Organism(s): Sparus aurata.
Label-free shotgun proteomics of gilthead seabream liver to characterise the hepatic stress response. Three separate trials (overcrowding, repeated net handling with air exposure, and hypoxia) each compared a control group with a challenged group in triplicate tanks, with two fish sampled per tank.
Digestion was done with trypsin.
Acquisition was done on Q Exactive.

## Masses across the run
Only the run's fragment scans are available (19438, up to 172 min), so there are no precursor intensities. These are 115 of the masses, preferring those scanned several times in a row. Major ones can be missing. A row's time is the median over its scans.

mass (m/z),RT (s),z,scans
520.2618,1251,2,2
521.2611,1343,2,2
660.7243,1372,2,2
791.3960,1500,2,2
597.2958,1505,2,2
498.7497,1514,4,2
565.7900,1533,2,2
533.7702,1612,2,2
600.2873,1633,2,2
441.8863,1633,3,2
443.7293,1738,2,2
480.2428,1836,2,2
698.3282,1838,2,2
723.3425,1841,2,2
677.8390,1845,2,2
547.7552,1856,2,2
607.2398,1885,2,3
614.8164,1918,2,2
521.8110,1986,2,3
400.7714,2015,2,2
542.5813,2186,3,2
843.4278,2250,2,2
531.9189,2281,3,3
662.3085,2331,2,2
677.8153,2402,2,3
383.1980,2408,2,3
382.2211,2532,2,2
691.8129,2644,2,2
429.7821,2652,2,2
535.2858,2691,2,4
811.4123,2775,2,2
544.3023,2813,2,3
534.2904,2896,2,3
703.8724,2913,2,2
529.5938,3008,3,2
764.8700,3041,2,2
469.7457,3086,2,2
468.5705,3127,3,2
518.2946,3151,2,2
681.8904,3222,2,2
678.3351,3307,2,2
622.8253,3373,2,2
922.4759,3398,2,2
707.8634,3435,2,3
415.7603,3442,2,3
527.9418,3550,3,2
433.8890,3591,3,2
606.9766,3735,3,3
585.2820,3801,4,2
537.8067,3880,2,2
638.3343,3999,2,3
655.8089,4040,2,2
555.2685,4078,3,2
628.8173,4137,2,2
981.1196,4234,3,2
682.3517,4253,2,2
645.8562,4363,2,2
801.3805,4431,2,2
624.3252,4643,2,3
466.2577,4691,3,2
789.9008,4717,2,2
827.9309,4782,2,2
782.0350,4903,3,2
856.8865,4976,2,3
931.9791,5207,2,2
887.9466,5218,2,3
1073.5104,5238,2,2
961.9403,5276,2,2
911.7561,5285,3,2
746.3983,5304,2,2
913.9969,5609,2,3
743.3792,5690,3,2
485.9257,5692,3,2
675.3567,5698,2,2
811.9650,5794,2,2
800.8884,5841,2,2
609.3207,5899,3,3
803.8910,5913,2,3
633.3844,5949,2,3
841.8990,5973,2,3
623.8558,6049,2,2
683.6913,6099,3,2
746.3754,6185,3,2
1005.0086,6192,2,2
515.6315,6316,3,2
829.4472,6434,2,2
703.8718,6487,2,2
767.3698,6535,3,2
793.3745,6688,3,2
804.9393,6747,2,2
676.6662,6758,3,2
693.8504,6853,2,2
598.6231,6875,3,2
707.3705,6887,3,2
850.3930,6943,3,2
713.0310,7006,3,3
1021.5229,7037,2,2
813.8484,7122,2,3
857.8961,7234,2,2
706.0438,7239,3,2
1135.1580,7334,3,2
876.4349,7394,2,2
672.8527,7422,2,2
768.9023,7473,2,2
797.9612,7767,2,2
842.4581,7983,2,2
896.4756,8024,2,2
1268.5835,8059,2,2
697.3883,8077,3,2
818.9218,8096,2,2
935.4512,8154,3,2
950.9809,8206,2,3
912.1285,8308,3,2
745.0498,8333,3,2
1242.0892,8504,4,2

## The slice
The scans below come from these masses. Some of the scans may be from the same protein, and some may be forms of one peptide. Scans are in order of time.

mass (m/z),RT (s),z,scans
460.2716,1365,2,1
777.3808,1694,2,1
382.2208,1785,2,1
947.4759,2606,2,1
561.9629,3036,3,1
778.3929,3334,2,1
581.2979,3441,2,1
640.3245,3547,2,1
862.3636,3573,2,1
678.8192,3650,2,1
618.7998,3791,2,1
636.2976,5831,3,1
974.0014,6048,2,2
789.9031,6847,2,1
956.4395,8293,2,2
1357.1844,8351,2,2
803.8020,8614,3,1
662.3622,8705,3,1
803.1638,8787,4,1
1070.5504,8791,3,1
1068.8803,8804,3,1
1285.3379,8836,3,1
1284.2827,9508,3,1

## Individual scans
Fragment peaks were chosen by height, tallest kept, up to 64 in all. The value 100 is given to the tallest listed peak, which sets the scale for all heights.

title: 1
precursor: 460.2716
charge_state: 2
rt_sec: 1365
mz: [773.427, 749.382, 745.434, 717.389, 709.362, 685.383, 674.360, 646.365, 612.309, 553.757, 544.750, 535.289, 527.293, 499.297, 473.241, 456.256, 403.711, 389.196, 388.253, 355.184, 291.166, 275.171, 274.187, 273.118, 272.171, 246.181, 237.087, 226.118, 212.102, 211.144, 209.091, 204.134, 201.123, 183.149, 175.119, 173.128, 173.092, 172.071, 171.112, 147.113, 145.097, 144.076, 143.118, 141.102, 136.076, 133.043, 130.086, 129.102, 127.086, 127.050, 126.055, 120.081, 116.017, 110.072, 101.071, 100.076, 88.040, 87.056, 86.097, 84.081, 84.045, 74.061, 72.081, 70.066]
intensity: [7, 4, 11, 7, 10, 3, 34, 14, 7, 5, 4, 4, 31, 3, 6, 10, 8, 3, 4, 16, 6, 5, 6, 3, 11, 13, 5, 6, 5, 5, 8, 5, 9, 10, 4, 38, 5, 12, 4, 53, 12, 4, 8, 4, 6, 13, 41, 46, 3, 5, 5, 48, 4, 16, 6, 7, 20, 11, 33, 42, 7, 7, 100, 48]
Rank 1: RVAEAFVK
Estimated probability: 0.85
Protein: Glycerol-3-phosphate dehydrogenase [NAD(+)] (GPD1, A0A671W6R1)
Labelled peaks: imm(V) 72.081; imm(E-H2O) 84.045; imm(K-NH3) 84.081; imm(F) 120.081; y1-H2O 129.102; y1-NH3 130.086; int VA-CO 143.118; y1 147.113; int VA 171.112; y2 246.181; b4 456.256; a5 499.297; b5 527.293; a6 646.365; b6 674.360; a7 745.434; b7 773.427
Apparently also in the isolation window: ATDVM[Oxidation]IAGK, charge 2, m/z 461.24; its peaks: b2 173.092; y2 204.134; y3 275.171; y4 388.253; y5 535.289; y7 749.382

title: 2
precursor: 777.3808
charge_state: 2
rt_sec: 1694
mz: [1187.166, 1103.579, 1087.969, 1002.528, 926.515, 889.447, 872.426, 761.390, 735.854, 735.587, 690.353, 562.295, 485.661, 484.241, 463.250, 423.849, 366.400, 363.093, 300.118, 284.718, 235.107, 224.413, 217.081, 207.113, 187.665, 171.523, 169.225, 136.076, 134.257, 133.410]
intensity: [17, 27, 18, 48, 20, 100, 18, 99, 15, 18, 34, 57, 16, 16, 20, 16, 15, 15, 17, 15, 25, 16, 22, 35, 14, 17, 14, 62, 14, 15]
Rank 1: YASETLQAQSQTAR
Estimated probability: 0.99
Protein: Pre-mRNA-splicing factor ISY1 homolog (ISY1, A0A671V4E7)
Labelled peaks: imm(Y) 136.076; a2 207.113; int SE 217.081; b2 235.107; y5 562.295; y6 690.353; y7 761.390; y8-NH3 872.426; y8 889.447; y9 1002.528; y10 1103.579

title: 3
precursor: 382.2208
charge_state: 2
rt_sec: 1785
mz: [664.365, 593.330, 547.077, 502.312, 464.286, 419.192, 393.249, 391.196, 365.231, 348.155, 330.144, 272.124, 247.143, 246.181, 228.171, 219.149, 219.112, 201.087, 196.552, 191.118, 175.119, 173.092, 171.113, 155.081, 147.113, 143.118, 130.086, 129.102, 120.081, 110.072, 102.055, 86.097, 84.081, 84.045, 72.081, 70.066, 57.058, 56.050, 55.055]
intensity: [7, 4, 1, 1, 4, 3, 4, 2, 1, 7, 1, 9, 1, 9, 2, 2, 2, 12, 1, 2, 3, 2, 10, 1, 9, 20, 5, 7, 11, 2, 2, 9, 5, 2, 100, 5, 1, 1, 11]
Rank 1: VAEAFVK
Estimated probability: 0.99
Protein: Glycerol-3-phosphate dehydrogenase [NAD(+)] (GPD1, A0A671W6R1)
Labelled peaks: imm(V) 72.081; imm(E-H2O) 84.045; imm(K-NH3) 84.081; imm(E) 102.055; imm(F) 120.081; y1-H2O 129.102; y1-NH3 130.086; a2 143.118; y1 147.113; b2 171.113; int AE-CO 173.092; int AF-CO 191.118; int AE 201.087; int AF 219.112; int FV-CO 219.149; y2-H2O 228.171; y2 246.181; int FV 247.143; int AEA 272.124; int EAF-H2O 330.144; int EAF 348.155; y3 393.249; int AEAF 419.192; y4 464.286; y5 593.330; y6 664.365

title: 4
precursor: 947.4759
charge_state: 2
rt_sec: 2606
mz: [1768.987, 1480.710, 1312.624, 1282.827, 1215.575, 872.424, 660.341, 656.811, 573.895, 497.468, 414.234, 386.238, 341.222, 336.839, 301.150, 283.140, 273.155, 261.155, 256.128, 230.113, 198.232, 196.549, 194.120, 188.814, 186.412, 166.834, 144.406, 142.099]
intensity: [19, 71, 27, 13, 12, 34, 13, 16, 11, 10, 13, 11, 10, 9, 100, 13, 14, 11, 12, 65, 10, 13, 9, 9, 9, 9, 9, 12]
Rank 1: GGSVLISPAFYQPLC[Carbamidomethyl]ER
Estimated probability: 0.35
Protein: Myelin transcription factor 1 domain-containing protein (st18, A0A671UKS4), if the peptide is right
Labelled peaks: int SPA 256.128; a4 273.155; b4-H2O 283.140; b4 301.150; a5 386.238; b5 414.234; y12 1480.710

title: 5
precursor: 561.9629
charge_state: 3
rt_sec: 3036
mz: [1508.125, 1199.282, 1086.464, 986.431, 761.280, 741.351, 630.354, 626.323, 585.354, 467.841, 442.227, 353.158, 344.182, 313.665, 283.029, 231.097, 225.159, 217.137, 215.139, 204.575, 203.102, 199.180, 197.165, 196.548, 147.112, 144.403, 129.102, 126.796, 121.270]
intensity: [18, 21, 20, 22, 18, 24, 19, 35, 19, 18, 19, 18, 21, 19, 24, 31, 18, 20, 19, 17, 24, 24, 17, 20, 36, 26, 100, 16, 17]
Rank 1: KLTEIINMDHENVK
Estimated probability: 0.90
Protein: Glycerol-3-phosphate dehydrogenase [NAD(+)] (GPD1, A0A671W6R1)
Labelled peaks: y1-H2O 129.102; y1 147.112; b2-NH3 225.159; y5++ 313.665; int LTE 344.182; b5 585.354; y5 626.323; y6 741.351; y8 986.431

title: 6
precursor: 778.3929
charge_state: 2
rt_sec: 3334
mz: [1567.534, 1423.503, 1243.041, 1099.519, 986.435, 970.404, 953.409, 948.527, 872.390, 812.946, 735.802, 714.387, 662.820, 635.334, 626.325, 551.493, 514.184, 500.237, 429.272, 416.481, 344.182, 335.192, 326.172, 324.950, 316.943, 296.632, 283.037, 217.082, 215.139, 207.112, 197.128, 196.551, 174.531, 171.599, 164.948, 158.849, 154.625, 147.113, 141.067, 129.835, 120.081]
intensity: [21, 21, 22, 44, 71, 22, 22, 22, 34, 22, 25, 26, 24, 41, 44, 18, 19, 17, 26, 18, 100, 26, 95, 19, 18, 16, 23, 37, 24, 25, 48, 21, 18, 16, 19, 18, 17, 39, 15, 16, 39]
Relative to scan 5, this peptide measures about 128.10 Da lighter. The peaks in common include scan 5's y1, y5 and y8.
Rank 1: LTEIINMDHENVK
Estimated probability: 0.99
Protein: Glycerol-3-phosphate dehydrogenase [NAD(+)] (GPD1, A0A671W6R1)
Labelled peaks: y1 147.113; b2-H2O 197.128; b2 215.139; b3-H2O 326.172; b3 344.182; y5 626.325; y7 872.390; y8 986.435; y9 1099.519

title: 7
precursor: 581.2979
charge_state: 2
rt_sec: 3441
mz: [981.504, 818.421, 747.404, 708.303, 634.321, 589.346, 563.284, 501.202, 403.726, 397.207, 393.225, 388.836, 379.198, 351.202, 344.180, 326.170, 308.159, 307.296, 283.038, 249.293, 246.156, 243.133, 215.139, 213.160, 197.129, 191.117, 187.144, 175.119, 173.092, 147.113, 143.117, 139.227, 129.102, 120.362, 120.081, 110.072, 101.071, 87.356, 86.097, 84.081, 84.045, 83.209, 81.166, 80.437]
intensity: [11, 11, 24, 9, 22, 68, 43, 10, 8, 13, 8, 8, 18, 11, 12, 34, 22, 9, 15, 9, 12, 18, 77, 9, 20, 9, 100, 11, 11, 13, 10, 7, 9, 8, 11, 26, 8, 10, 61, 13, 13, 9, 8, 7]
Rank 1: TLENDPVFAR
Estimated probability: 0.99
Protein: Acyl-coenzyme A oxidase (ACOX3, A0A671WKM5)
Labelled peaks: imm(E-H2O) 84.045; imm(L/I) 86.097; imm(F) 120.081; y1 175.119; a2 187.144; b2-H2O 197.129; b2 215.139; int LE 243.133; y2 246.156; b3-H2O 326.170; b3 344.180; y3 393.225; y5 589.346; y7 818.421

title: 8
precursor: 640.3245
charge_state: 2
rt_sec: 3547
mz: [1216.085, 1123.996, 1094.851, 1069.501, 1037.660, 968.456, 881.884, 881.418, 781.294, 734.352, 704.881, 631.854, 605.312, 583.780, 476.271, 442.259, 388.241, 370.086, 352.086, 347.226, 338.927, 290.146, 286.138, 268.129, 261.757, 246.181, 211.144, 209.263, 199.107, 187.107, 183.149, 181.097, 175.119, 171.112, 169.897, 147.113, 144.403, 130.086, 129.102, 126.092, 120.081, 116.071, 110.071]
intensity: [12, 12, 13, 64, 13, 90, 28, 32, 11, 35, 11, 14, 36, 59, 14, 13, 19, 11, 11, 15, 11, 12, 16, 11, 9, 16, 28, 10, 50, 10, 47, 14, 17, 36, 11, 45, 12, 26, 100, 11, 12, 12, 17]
Rank 1: LPTSFEEETVK
Estimated probability: 0.99
Protein: Asparagine synthetase [glutamine-hydrolyzing] (ASNS, A0A671WEI7)
Labelled peaks: imm(F) 120.081; y1-H2O 129.102; y1-NH3 130.086; y1 147.113; int PT-CO 171.112; int PT-H2O 181.097; a2 183.149; int PT 199.107; b2 211.144; y2 246.181; int PTS-H2O 268.129; int PTS 286.138; y3 347.226; y4 476.271; y10++ 583.780; y5 605.312; y6 734.352; y7 881.418; y8 968.456; y9 1069.501

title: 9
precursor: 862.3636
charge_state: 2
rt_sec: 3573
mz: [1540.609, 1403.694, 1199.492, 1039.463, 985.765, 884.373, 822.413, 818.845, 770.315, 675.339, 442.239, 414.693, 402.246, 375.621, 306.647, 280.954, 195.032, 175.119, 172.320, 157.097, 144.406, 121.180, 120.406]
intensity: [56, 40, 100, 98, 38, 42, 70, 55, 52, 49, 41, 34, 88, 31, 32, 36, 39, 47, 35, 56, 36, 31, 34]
Rank 1: SPGPADC[Carbamidomethyl]GC[Carbamidomethyl]FGTDLNR
Estimated probability: 0.99
Protein: Carboxypeptidase O (CPO, A0A671Z0A3)
Labelled peaks: a2 157.097; y1 175.119; y3 402.246; y6 675.339; y14++ 770.315; y15++ 818.845; y7 822.413; y9 1039.463; y10 1199.492

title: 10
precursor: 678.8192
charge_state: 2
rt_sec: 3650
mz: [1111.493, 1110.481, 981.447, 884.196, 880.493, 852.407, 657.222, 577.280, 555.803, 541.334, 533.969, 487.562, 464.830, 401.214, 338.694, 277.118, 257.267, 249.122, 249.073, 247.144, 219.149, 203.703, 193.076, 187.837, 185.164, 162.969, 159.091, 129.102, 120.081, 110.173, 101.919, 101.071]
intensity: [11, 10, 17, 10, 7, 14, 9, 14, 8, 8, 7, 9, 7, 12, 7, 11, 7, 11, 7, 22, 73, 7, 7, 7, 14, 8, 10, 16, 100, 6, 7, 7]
Rank 1: VFEEFQTAEEK
Estimated probability: 0.90
Protein: Tropomyosin 1 (TPM1, A0A671XVK0)
Labelled peaks: imm(Q) 101.071; imm(F) 120.081; y1-H2O 129.102; a2 219.149; b2 247.144; int FE-CO 249.122; int FE 277.118; y5 577.280; y7 852.407; y8 981.447; y9 1110.481; y9 13C 1111.493

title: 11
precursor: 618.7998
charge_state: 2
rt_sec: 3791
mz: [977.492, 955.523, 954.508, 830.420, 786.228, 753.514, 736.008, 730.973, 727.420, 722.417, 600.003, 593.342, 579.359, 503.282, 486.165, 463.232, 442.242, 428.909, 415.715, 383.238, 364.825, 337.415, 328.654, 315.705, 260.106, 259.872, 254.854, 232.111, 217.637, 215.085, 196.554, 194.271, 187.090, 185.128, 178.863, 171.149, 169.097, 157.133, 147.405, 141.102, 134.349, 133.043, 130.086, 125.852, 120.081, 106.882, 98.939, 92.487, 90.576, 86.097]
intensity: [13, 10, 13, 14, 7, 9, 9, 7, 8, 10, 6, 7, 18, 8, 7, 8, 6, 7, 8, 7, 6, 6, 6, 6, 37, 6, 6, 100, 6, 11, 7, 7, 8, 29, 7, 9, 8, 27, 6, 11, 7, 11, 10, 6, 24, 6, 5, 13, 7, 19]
Rank 1: C[Carbamidomethyl]VFPTEENLK
Estimated probability: 0.90
Protein: Monoacylglycerol lipase ABHD12b (ABHD12b, A0A023I9E1)
Labelled peaks: imm(L/I) 86.097; imm(F) 120.081; y1-NH3 130.086; a1 133.043; a2 232.111; b2 260.106; y7++ 415.715; y4 503.282; y7 830.420; y8 977.492

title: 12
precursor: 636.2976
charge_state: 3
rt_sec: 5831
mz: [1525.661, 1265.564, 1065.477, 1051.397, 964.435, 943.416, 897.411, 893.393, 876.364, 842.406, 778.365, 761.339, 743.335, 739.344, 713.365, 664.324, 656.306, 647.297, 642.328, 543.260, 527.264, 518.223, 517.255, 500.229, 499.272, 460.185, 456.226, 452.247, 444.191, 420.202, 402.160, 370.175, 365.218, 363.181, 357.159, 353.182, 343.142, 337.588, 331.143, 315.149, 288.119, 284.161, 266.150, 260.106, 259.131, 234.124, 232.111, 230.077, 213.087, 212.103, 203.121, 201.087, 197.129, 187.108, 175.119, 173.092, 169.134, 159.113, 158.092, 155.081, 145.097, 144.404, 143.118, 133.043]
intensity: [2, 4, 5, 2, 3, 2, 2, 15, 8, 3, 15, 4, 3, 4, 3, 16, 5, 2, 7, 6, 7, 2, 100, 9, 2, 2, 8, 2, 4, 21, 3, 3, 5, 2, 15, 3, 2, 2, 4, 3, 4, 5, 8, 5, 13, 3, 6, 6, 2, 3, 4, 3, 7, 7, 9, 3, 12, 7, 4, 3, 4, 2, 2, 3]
Rank 1: VSPVC[Carbamidomethyl]VAETADNFPGGMR
Estimated probability: 0.99
Protein: chymotrypsin (CTRB2, A0A671VC77)
Labelled peaks: imm(C(cam)) 133.043; int TA-CO 145.097; int PG 155.081; y1-NH3 158.092; a2 159.113; int PV-CO 169.134; int TA 173.092; y1 175.119; b2 187.108; int PV 197.129; int AE 201.087; int PGG 212.103; int DN 230.077; int VC[Carbamidomethyl]-CO 232.111; y5++ 259.131; int VC[Carbamidomethyl] 260.106; b3-H2O 266.150; b3 284.161; int TAD 288.119; int C[Carbamidomethyl]VA 331.143; int PGGM 343.142; int PVC[Carbamidomethyl] 357.159; y3 363.181; b4-H2O 365.218; int TADN 402.160; y4 420.202; int SPVC[Carbamidomethyl] 444.191; int PVC[Carbamidomethyl]V 456.226; int C[Carbamidomethyl]VAE 460.185; y5-NH3 500.229; y5 517.255; int PVC[Carbamidomethyl]VA 527.264; b5 543.260; b6 642.328; y6-NH3 647.297; int PVC[Carbamidomethyl]VAE 656.306; y6 664.324; b7 713.365; y7-NH3 761.339; y7 778.365; b8 842.406; y8-NH3 876.364; y8 893.393; y9 964.435; y10 1065.477; y12 1265.564

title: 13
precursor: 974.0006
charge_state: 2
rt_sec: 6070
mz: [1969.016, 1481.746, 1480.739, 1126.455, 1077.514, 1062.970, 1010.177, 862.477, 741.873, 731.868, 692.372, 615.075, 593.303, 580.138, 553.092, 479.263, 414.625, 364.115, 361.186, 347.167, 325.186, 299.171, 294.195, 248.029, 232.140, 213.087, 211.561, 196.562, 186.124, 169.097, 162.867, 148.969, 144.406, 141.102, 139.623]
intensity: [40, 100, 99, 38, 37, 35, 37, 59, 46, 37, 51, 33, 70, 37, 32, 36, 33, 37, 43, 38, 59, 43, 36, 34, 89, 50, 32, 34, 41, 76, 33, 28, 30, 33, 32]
Rank 1: IGQPAPDFSATAVVNGQFK
Estimated probability: 0.90
Protein: Peroxiredoxin-1 (prdx2, A0A671XQC7)
Labelled peaks: b3 299.171; y4 479.263; y5 593.303; y6 692.372; y14-H2O++ 731.868; y8 862.477; y14 1480.739; y14 13C 1481.746

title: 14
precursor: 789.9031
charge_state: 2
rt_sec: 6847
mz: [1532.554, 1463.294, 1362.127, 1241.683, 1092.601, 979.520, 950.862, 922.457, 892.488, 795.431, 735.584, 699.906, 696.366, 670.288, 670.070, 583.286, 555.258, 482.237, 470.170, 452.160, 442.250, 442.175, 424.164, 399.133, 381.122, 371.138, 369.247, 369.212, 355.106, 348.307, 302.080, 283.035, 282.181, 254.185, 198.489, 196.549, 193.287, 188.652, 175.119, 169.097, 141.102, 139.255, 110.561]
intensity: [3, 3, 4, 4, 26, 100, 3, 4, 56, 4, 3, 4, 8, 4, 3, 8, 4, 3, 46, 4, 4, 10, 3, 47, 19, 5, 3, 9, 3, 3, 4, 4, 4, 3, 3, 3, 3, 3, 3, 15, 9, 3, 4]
Rank 1: C[Carbamidomethyl]GTPAISPVITGYSR
Estimated probability: 0.99
Protein: chymotrypsin (CTRB2, A0A671VC77)
Labelled peaks: int PA-CO 141.102; int PA 169.097; y1 175.119; int PAI 282.181; int PAIS 369.212; y4 482.237; y5 583.286; y6 696.366; y7 795.431; y8 892.488; y9 979.520; y10 1092.601

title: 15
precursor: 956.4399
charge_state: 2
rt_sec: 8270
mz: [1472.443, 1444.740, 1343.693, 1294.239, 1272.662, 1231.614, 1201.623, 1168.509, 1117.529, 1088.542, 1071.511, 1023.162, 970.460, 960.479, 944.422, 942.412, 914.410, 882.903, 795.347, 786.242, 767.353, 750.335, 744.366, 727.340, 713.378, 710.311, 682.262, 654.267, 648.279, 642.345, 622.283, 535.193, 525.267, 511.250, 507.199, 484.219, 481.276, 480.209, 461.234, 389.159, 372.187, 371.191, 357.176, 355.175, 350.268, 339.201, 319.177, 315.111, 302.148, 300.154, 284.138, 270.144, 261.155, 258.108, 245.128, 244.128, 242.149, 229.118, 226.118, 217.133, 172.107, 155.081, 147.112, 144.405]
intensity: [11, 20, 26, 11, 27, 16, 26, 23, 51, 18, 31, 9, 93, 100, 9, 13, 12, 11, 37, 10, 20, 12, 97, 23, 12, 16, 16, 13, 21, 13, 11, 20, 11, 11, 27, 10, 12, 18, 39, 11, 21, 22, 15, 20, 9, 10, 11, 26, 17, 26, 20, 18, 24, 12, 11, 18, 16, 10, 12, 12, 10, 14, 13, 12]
Rank 1: FPGC[Carbamidomethyl]GYLFPEPWAENK
Estimated probability: 0.99
Protein: Monoacylglycerol lipase ABHD12b (ABHD12b, A0A023I9E1)
Labelled peaks: y1 147.112; a2 217.133; y2-NH3 244.128; b2 245.128; y2 261.155; b3-H2O 284.138; b3 302.148; int PGC[Carbamidomethyl] 315.111; int PWA 355.175; y3-H2O 372.187; y4 461.234; int EPWA 484.219; int PGC[Carbamidomethyl]GY 535.193; int PGC[Carbamidomethyl]GYL 648.279; a6 654.267; b6 682.262; int PEPWAE 710.311; y6-NH3 727.340; y6 744.366; a7 767.353; b7 795.347; y15++ 882.903; b8 942.412; y8 970.460; y9 1117.529; b10 1168.509

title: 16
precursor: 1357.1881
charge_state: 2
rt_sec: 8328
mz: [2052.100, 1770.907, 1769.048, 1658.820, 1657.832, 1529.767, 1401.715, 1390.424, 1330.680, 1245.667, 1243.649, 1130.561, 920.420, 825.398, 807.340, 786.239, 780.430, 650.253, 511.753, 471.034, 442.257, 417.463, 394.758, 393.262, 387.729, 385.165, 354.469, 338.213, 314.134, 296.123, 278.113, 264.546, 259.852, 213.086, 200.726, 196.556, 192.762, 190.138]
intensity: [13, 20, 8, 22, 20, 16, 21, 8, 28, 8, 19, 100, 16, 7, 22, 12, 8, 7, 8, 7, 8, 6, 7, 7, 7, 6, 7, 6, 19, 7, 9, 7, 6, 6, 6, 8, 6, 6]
Rank 1: YNAPDTPALLQQASLPLLTNEQC[Carbamidomethyl]R
Estimated probability: 0.90
Protein: chymotrypsin (CTRB2, A0A671VC77)
Labelled peaks: int PD 213.086; b2 278.113; int PDT-H2O 296.123; int PDT 314.134; y6 807.340; y7 920.420; y9 1130.561; y10 1243.649; y11 1330.680; y12 1401.715; y13 1529.767; y14 1657.832; y15 1770.907; y18 2052.100

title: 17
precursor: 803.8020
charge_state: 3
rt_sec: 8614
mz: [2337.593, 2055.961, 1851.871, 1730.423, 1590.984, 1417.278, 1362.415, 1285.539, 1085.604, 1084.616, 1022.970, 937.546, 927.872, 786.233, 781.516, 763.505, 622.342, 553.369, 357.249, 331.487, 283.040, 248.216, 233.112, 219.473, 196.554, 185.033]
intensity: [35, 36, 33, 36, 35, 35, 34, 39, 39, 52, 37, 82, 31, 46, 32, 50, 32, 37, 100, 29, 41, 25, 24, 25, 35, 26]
Rank 1: AVVREPLTAFISFTNPLPVPLK
Estimated probability: 0.60
Protein: protein-glutamine gamma-glutamyltransferase (tgm2l, A0A671VEC6), if the peptide is right
Labelled peaks: y3 357.249; y5 553.369; y7 763.505; b9 937.546; b10 1084.616

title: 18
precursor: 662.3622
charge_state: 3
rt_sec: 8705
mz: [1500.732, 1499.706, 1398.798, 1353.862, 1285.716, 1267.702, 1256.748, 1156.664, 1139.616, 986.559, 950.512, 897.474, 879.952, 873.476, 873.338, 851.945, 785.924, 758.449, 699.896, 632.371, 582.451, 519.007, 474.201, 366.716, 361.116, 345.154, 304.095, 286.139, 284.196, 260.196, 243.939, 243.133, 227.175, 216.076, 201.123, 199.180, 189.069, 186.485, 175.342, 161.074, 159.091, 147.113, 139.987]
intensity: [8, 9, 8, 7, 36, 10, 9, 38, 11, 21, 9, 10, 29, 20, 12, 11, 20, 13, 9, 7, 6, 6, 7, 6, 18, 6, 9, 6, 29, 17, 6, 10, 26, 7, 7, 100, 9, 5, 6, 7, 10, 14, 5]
Rank 1: LLGMGDIEGLIDRVNELK
Estimated probability: 0.99
Protein: Signal recognition particle 54 kDa protein (SRP54, A0A671YIG6)
Labelled peaks: y1 147.113; int GM-CO 161.074; int GM 189.069; a2 199.180; b2 227.175; int IE 243.133; y2 260.196; b3 284.196; int GDI 286.139; int MGD 304.095; int GMGD 361.116; y12++ 699.896; y6 758.449; y14++ 785.924; y7 873.476; y16++ 879.952; y8 986.559; y10 1156.664; y11-H2O 1267.702; y11 1285.716; y12 1398.798

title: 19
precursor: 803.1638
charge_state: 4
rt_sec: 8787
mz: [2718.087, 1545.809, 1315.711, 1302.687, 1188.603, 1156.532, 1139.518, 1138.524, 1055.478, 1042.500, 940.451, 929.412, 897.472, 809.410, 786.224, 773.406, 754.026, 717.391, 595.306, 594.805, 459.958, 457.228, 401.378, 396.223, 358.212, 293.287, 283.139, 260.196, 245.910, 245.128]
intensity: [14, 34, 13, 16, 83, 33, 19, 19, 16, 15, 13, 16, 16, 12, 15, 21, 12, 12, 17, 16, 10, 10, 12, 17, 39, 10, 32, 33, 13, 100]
Rank 1: GLTDLTHAMDTPANIIPFLPGHFEVFDLK
Estimated probability: 0.90
Protein: Asparagine synthetase [glutamine-hydrolyzing] (ASNS, A0A671WEI7)
Labelled peaks: int PF 245.128; y2 260.196; int PAN 283.139; int IPF 358.212; int PANI 396.223; y10++ 594.805; y10++ 13C 595.306; y13++ 773.406; b8 809.410; y7 897.472; b9 940.451; b10 1055.478; b11-H2O 1138.524; b11-H2O 13C 1139.518; b11 1156.532; y10 1188.603; y13 1545.809

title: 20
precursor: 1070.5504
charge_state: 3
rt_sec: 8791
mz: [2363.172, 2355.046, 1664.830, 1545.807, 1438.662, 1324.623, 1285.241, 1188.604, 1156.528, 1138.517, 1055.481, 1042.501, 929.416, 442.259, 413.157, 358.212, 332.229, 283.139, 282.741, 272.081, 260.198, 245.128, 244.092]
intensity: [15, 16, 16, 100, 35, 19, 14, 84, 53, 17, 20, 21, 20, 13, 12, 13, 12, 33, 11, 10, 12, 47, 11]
The same neutral mass as scan 19, in a different charge state and at about the same time. Shared peaks include that scan's b10, b11, y2, y10 and y13.
Rank 1: GLTDLTHAMDTPANIIPFLPGHFEVFDLK
Estimated probability: 0.90
Protein: Asparagine synthetase [glutamine-hydrolyzing] (ASNS, A0A671WEI7)
Labelled peaks: int PF 245.128; y2 260.198; int PAN 283.139; int IPF 358.212; b10 1055.481; b11-H2O 1138.517; b11 1156.528; y10 1188.604; b13 1324.623; b14 1438.662; y13 1545.807; b16 1664.830

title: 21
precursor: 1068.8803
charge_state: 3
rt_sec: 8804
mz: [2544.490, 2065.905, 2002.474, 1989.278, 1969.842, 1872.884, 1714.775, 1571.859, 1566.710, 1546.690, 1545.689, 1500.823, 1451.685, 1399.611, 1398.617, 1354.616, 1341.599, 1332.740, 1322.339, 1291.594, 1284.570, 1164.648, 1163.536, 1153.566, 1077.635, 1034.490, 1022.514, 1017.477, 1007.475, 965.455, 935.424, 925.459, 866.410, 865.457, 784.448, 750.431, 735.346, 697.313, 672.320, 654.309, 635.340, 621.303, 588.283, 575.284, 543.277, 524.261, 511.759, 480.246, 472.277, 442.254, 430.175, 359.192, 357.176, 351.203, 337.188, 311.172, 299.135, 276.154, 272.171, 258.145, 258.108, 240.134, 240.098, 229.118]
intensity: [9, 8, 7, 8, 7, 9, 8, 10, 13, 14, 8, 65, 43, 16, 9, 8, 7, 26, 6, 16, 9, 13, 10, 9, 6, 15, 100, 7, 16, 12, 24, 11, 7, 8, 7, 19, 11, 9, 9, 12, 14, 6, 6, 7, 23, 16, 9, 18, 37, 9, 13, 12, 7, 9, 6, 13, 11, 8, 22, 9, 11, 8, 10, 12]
Rank 1: AAPAPAEAAEQPAVTEEAPAPASLVDLLYWR
Estimated probability: 0.90
Protein: a variant or close relative of Reticulon (rtn4a, A0A671YGD4)
Labelled peaks: b3 240.134; b4 311.172; int APAP 337.188; y3 524.261; y5 750.431; y6 865.457; b11 1007.475; y9 1164.648; y11 1332.740; y13 1500.823; y14 1571.859; b20 1872.884

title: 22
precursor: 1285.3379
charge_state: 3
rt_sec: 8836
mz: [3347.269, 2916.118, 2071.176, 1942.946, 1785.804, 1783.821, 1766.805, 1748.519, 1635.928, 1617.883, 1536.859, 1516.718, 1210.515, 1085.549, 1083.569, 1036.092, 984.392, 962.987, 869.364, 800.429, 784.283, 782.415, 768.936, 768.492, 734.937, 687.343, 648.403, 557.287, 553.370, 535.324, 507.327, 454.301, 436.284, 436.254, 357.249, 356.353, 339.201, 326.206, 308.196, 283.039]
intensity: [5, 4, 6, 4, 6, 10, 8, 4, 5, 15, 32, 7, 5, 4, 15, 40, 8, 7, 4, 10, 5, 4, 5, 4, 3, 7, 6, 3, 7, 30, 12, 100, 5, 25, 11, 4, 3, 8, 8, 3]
Rank 1: ISSSFDTMDPFGTGQVLPPLQVPQSTLQDTIVPPLK
Estimated probability: 0.60
Protein: Protein transport protein Sec31A (SEC31B, A0A671XY19), if the peptide is right
Labelled peaks: int LPP 308.196; int PLQ 339.201; y3 357.249; int PPLQ 436.254; y4 454.301; int PPLQV 535.324; y5 553.370; y14++ 768.936; b8 869.364; b9 984.392; y19++ 1036.092; b11-H2O 1210.515; y14 1536.859; y15 1635.928; b17-NH3 1766.805; b17 1783.821; y19 2071.176

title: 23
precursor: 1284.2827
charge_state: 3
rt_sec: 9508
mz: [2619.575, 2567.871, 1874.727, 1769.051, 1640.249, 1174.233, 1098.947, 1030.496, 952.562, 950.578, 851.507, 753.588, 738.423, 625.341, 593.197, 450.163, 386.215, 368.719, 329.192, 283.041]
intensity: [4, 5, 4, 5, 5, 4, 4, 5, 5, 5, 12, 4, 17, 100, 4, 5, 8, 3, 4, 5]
Rank 1: NYGDIQDSWDSVLNIVDWFFENQDVLIPAAGPGR
Estimated probability: 0.60
Protein: Alpha-galactosidase (NAGA, A0A671WXG3), if the peptide is right
Labelled peaks: y3 329.192; y4 386.215; b4 450.163; y7 625.341; y8 738.423; y9 851.507; y10 950.578

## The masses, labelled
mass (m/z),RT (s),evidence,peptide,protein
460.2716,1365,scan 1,RVAEAFVK,GPD1
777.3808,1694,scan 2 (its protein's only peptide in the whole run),YASETLQAQSQTAR,ISY1 (rests on one peptide)
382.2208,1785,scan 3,VAEAFVK,GPD1
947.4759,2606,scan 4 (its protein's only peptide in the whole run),GGSVLISPAFYQPLC[Carbamidomethyl]ER (only a guess),"st18, if the peptide is right (rests on one peptide)"
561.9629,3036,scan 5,KLTEIINMDHENVK,GPD1
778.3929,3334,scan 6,LTEIINMDHENVK,GPD1
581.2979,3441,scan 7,TLENDPVFAR,ACOX3
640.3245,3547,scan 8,LPTSFEEETVK,ASNS
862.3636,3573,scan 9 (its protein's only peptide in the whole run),SPGPADC[Carbamidomethyl]GC[Carbamidomethyl]FGTDLNR,CPO (rests on one peptide)
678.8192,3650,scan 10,VFEEFQTAEEK,TPM1
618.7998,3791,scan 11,C[Carbamidomethyl]VFPTEENLK,ABHD12b
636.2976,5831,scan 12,VSPVC[Carbamidomethyl]VAETADNFPGGMR,CTRB2
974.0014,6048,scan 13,IGQPAPDFSATAVVNGQFK,prdx2
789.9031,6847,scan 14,C[Carbamidomethyl]GTPAISPVITGYSR,CTRB2
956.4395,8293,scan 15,FPGC[Carbamidomethyl]GYLFPEPWAENK,ABHD12b
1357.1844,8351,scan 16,YNAPDTPALLQQASLPLLTNEQC[Carbamidomethyl]R,CTRB2
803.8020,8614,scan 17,AVVREPLTAFISFTNPLPVPLK (uncertain),"tgm2l, if the peptide is right"
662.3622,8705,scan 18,LLGMGDIEGLIDRVNELK,SRP54
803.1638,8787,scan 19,GLTDLTHAMDTPANIIPFLPGHFEVFDLK,ASNS
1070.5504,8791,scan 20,GLTDLTHAMDTPANIIPFLPGHFEVFDLK,ASNS
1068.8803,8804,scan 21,AAPAPAEAAEQPAVTEEAPAPASLVDLLYWR,a variant or close relative of rtn4a
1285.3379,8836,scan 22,ISSSFDTMDPFGTGQVLPPLQVPQSTLQDTIVPPLK (uncertain),"SEC31B, if the peptide is right"
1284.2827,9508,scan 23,NYGDIQDSWDSVLNIVDWFFENQDVLIPAAGPGR (uncertain),"NAGA, if the peptide is right"

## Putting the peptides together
- Scans 1, 3, 5 and 6: 4 peptides of Glycerol-3-phosphate dehydrogenase [NAD(+)] (GPD1, A0A671W6R1). These scans cover residues 50-63 and 274-281 of its 351 residues.
- Scans 8, 19 and 20: 2 peptides of Asparagine synthetase [glutamine-hydrolyzing] (ASNS, A0A671WEI7). These scans cover residues 163-191 and 222-232 of its 561 residues.
- Scans 11 and 15: 2 peptides of Monoacylglycerol lipase ABHD12b (ABHD12b, A0A023I9E1). These scans cover residues 254-279 of its 350 residues.
- Scans 12, 14 and 16: 3 peptides of chymotrypsin (CTRB2, A0A671VC77). These scans cover residues 47-61, 164-181 and 192-215 of its 291 residues.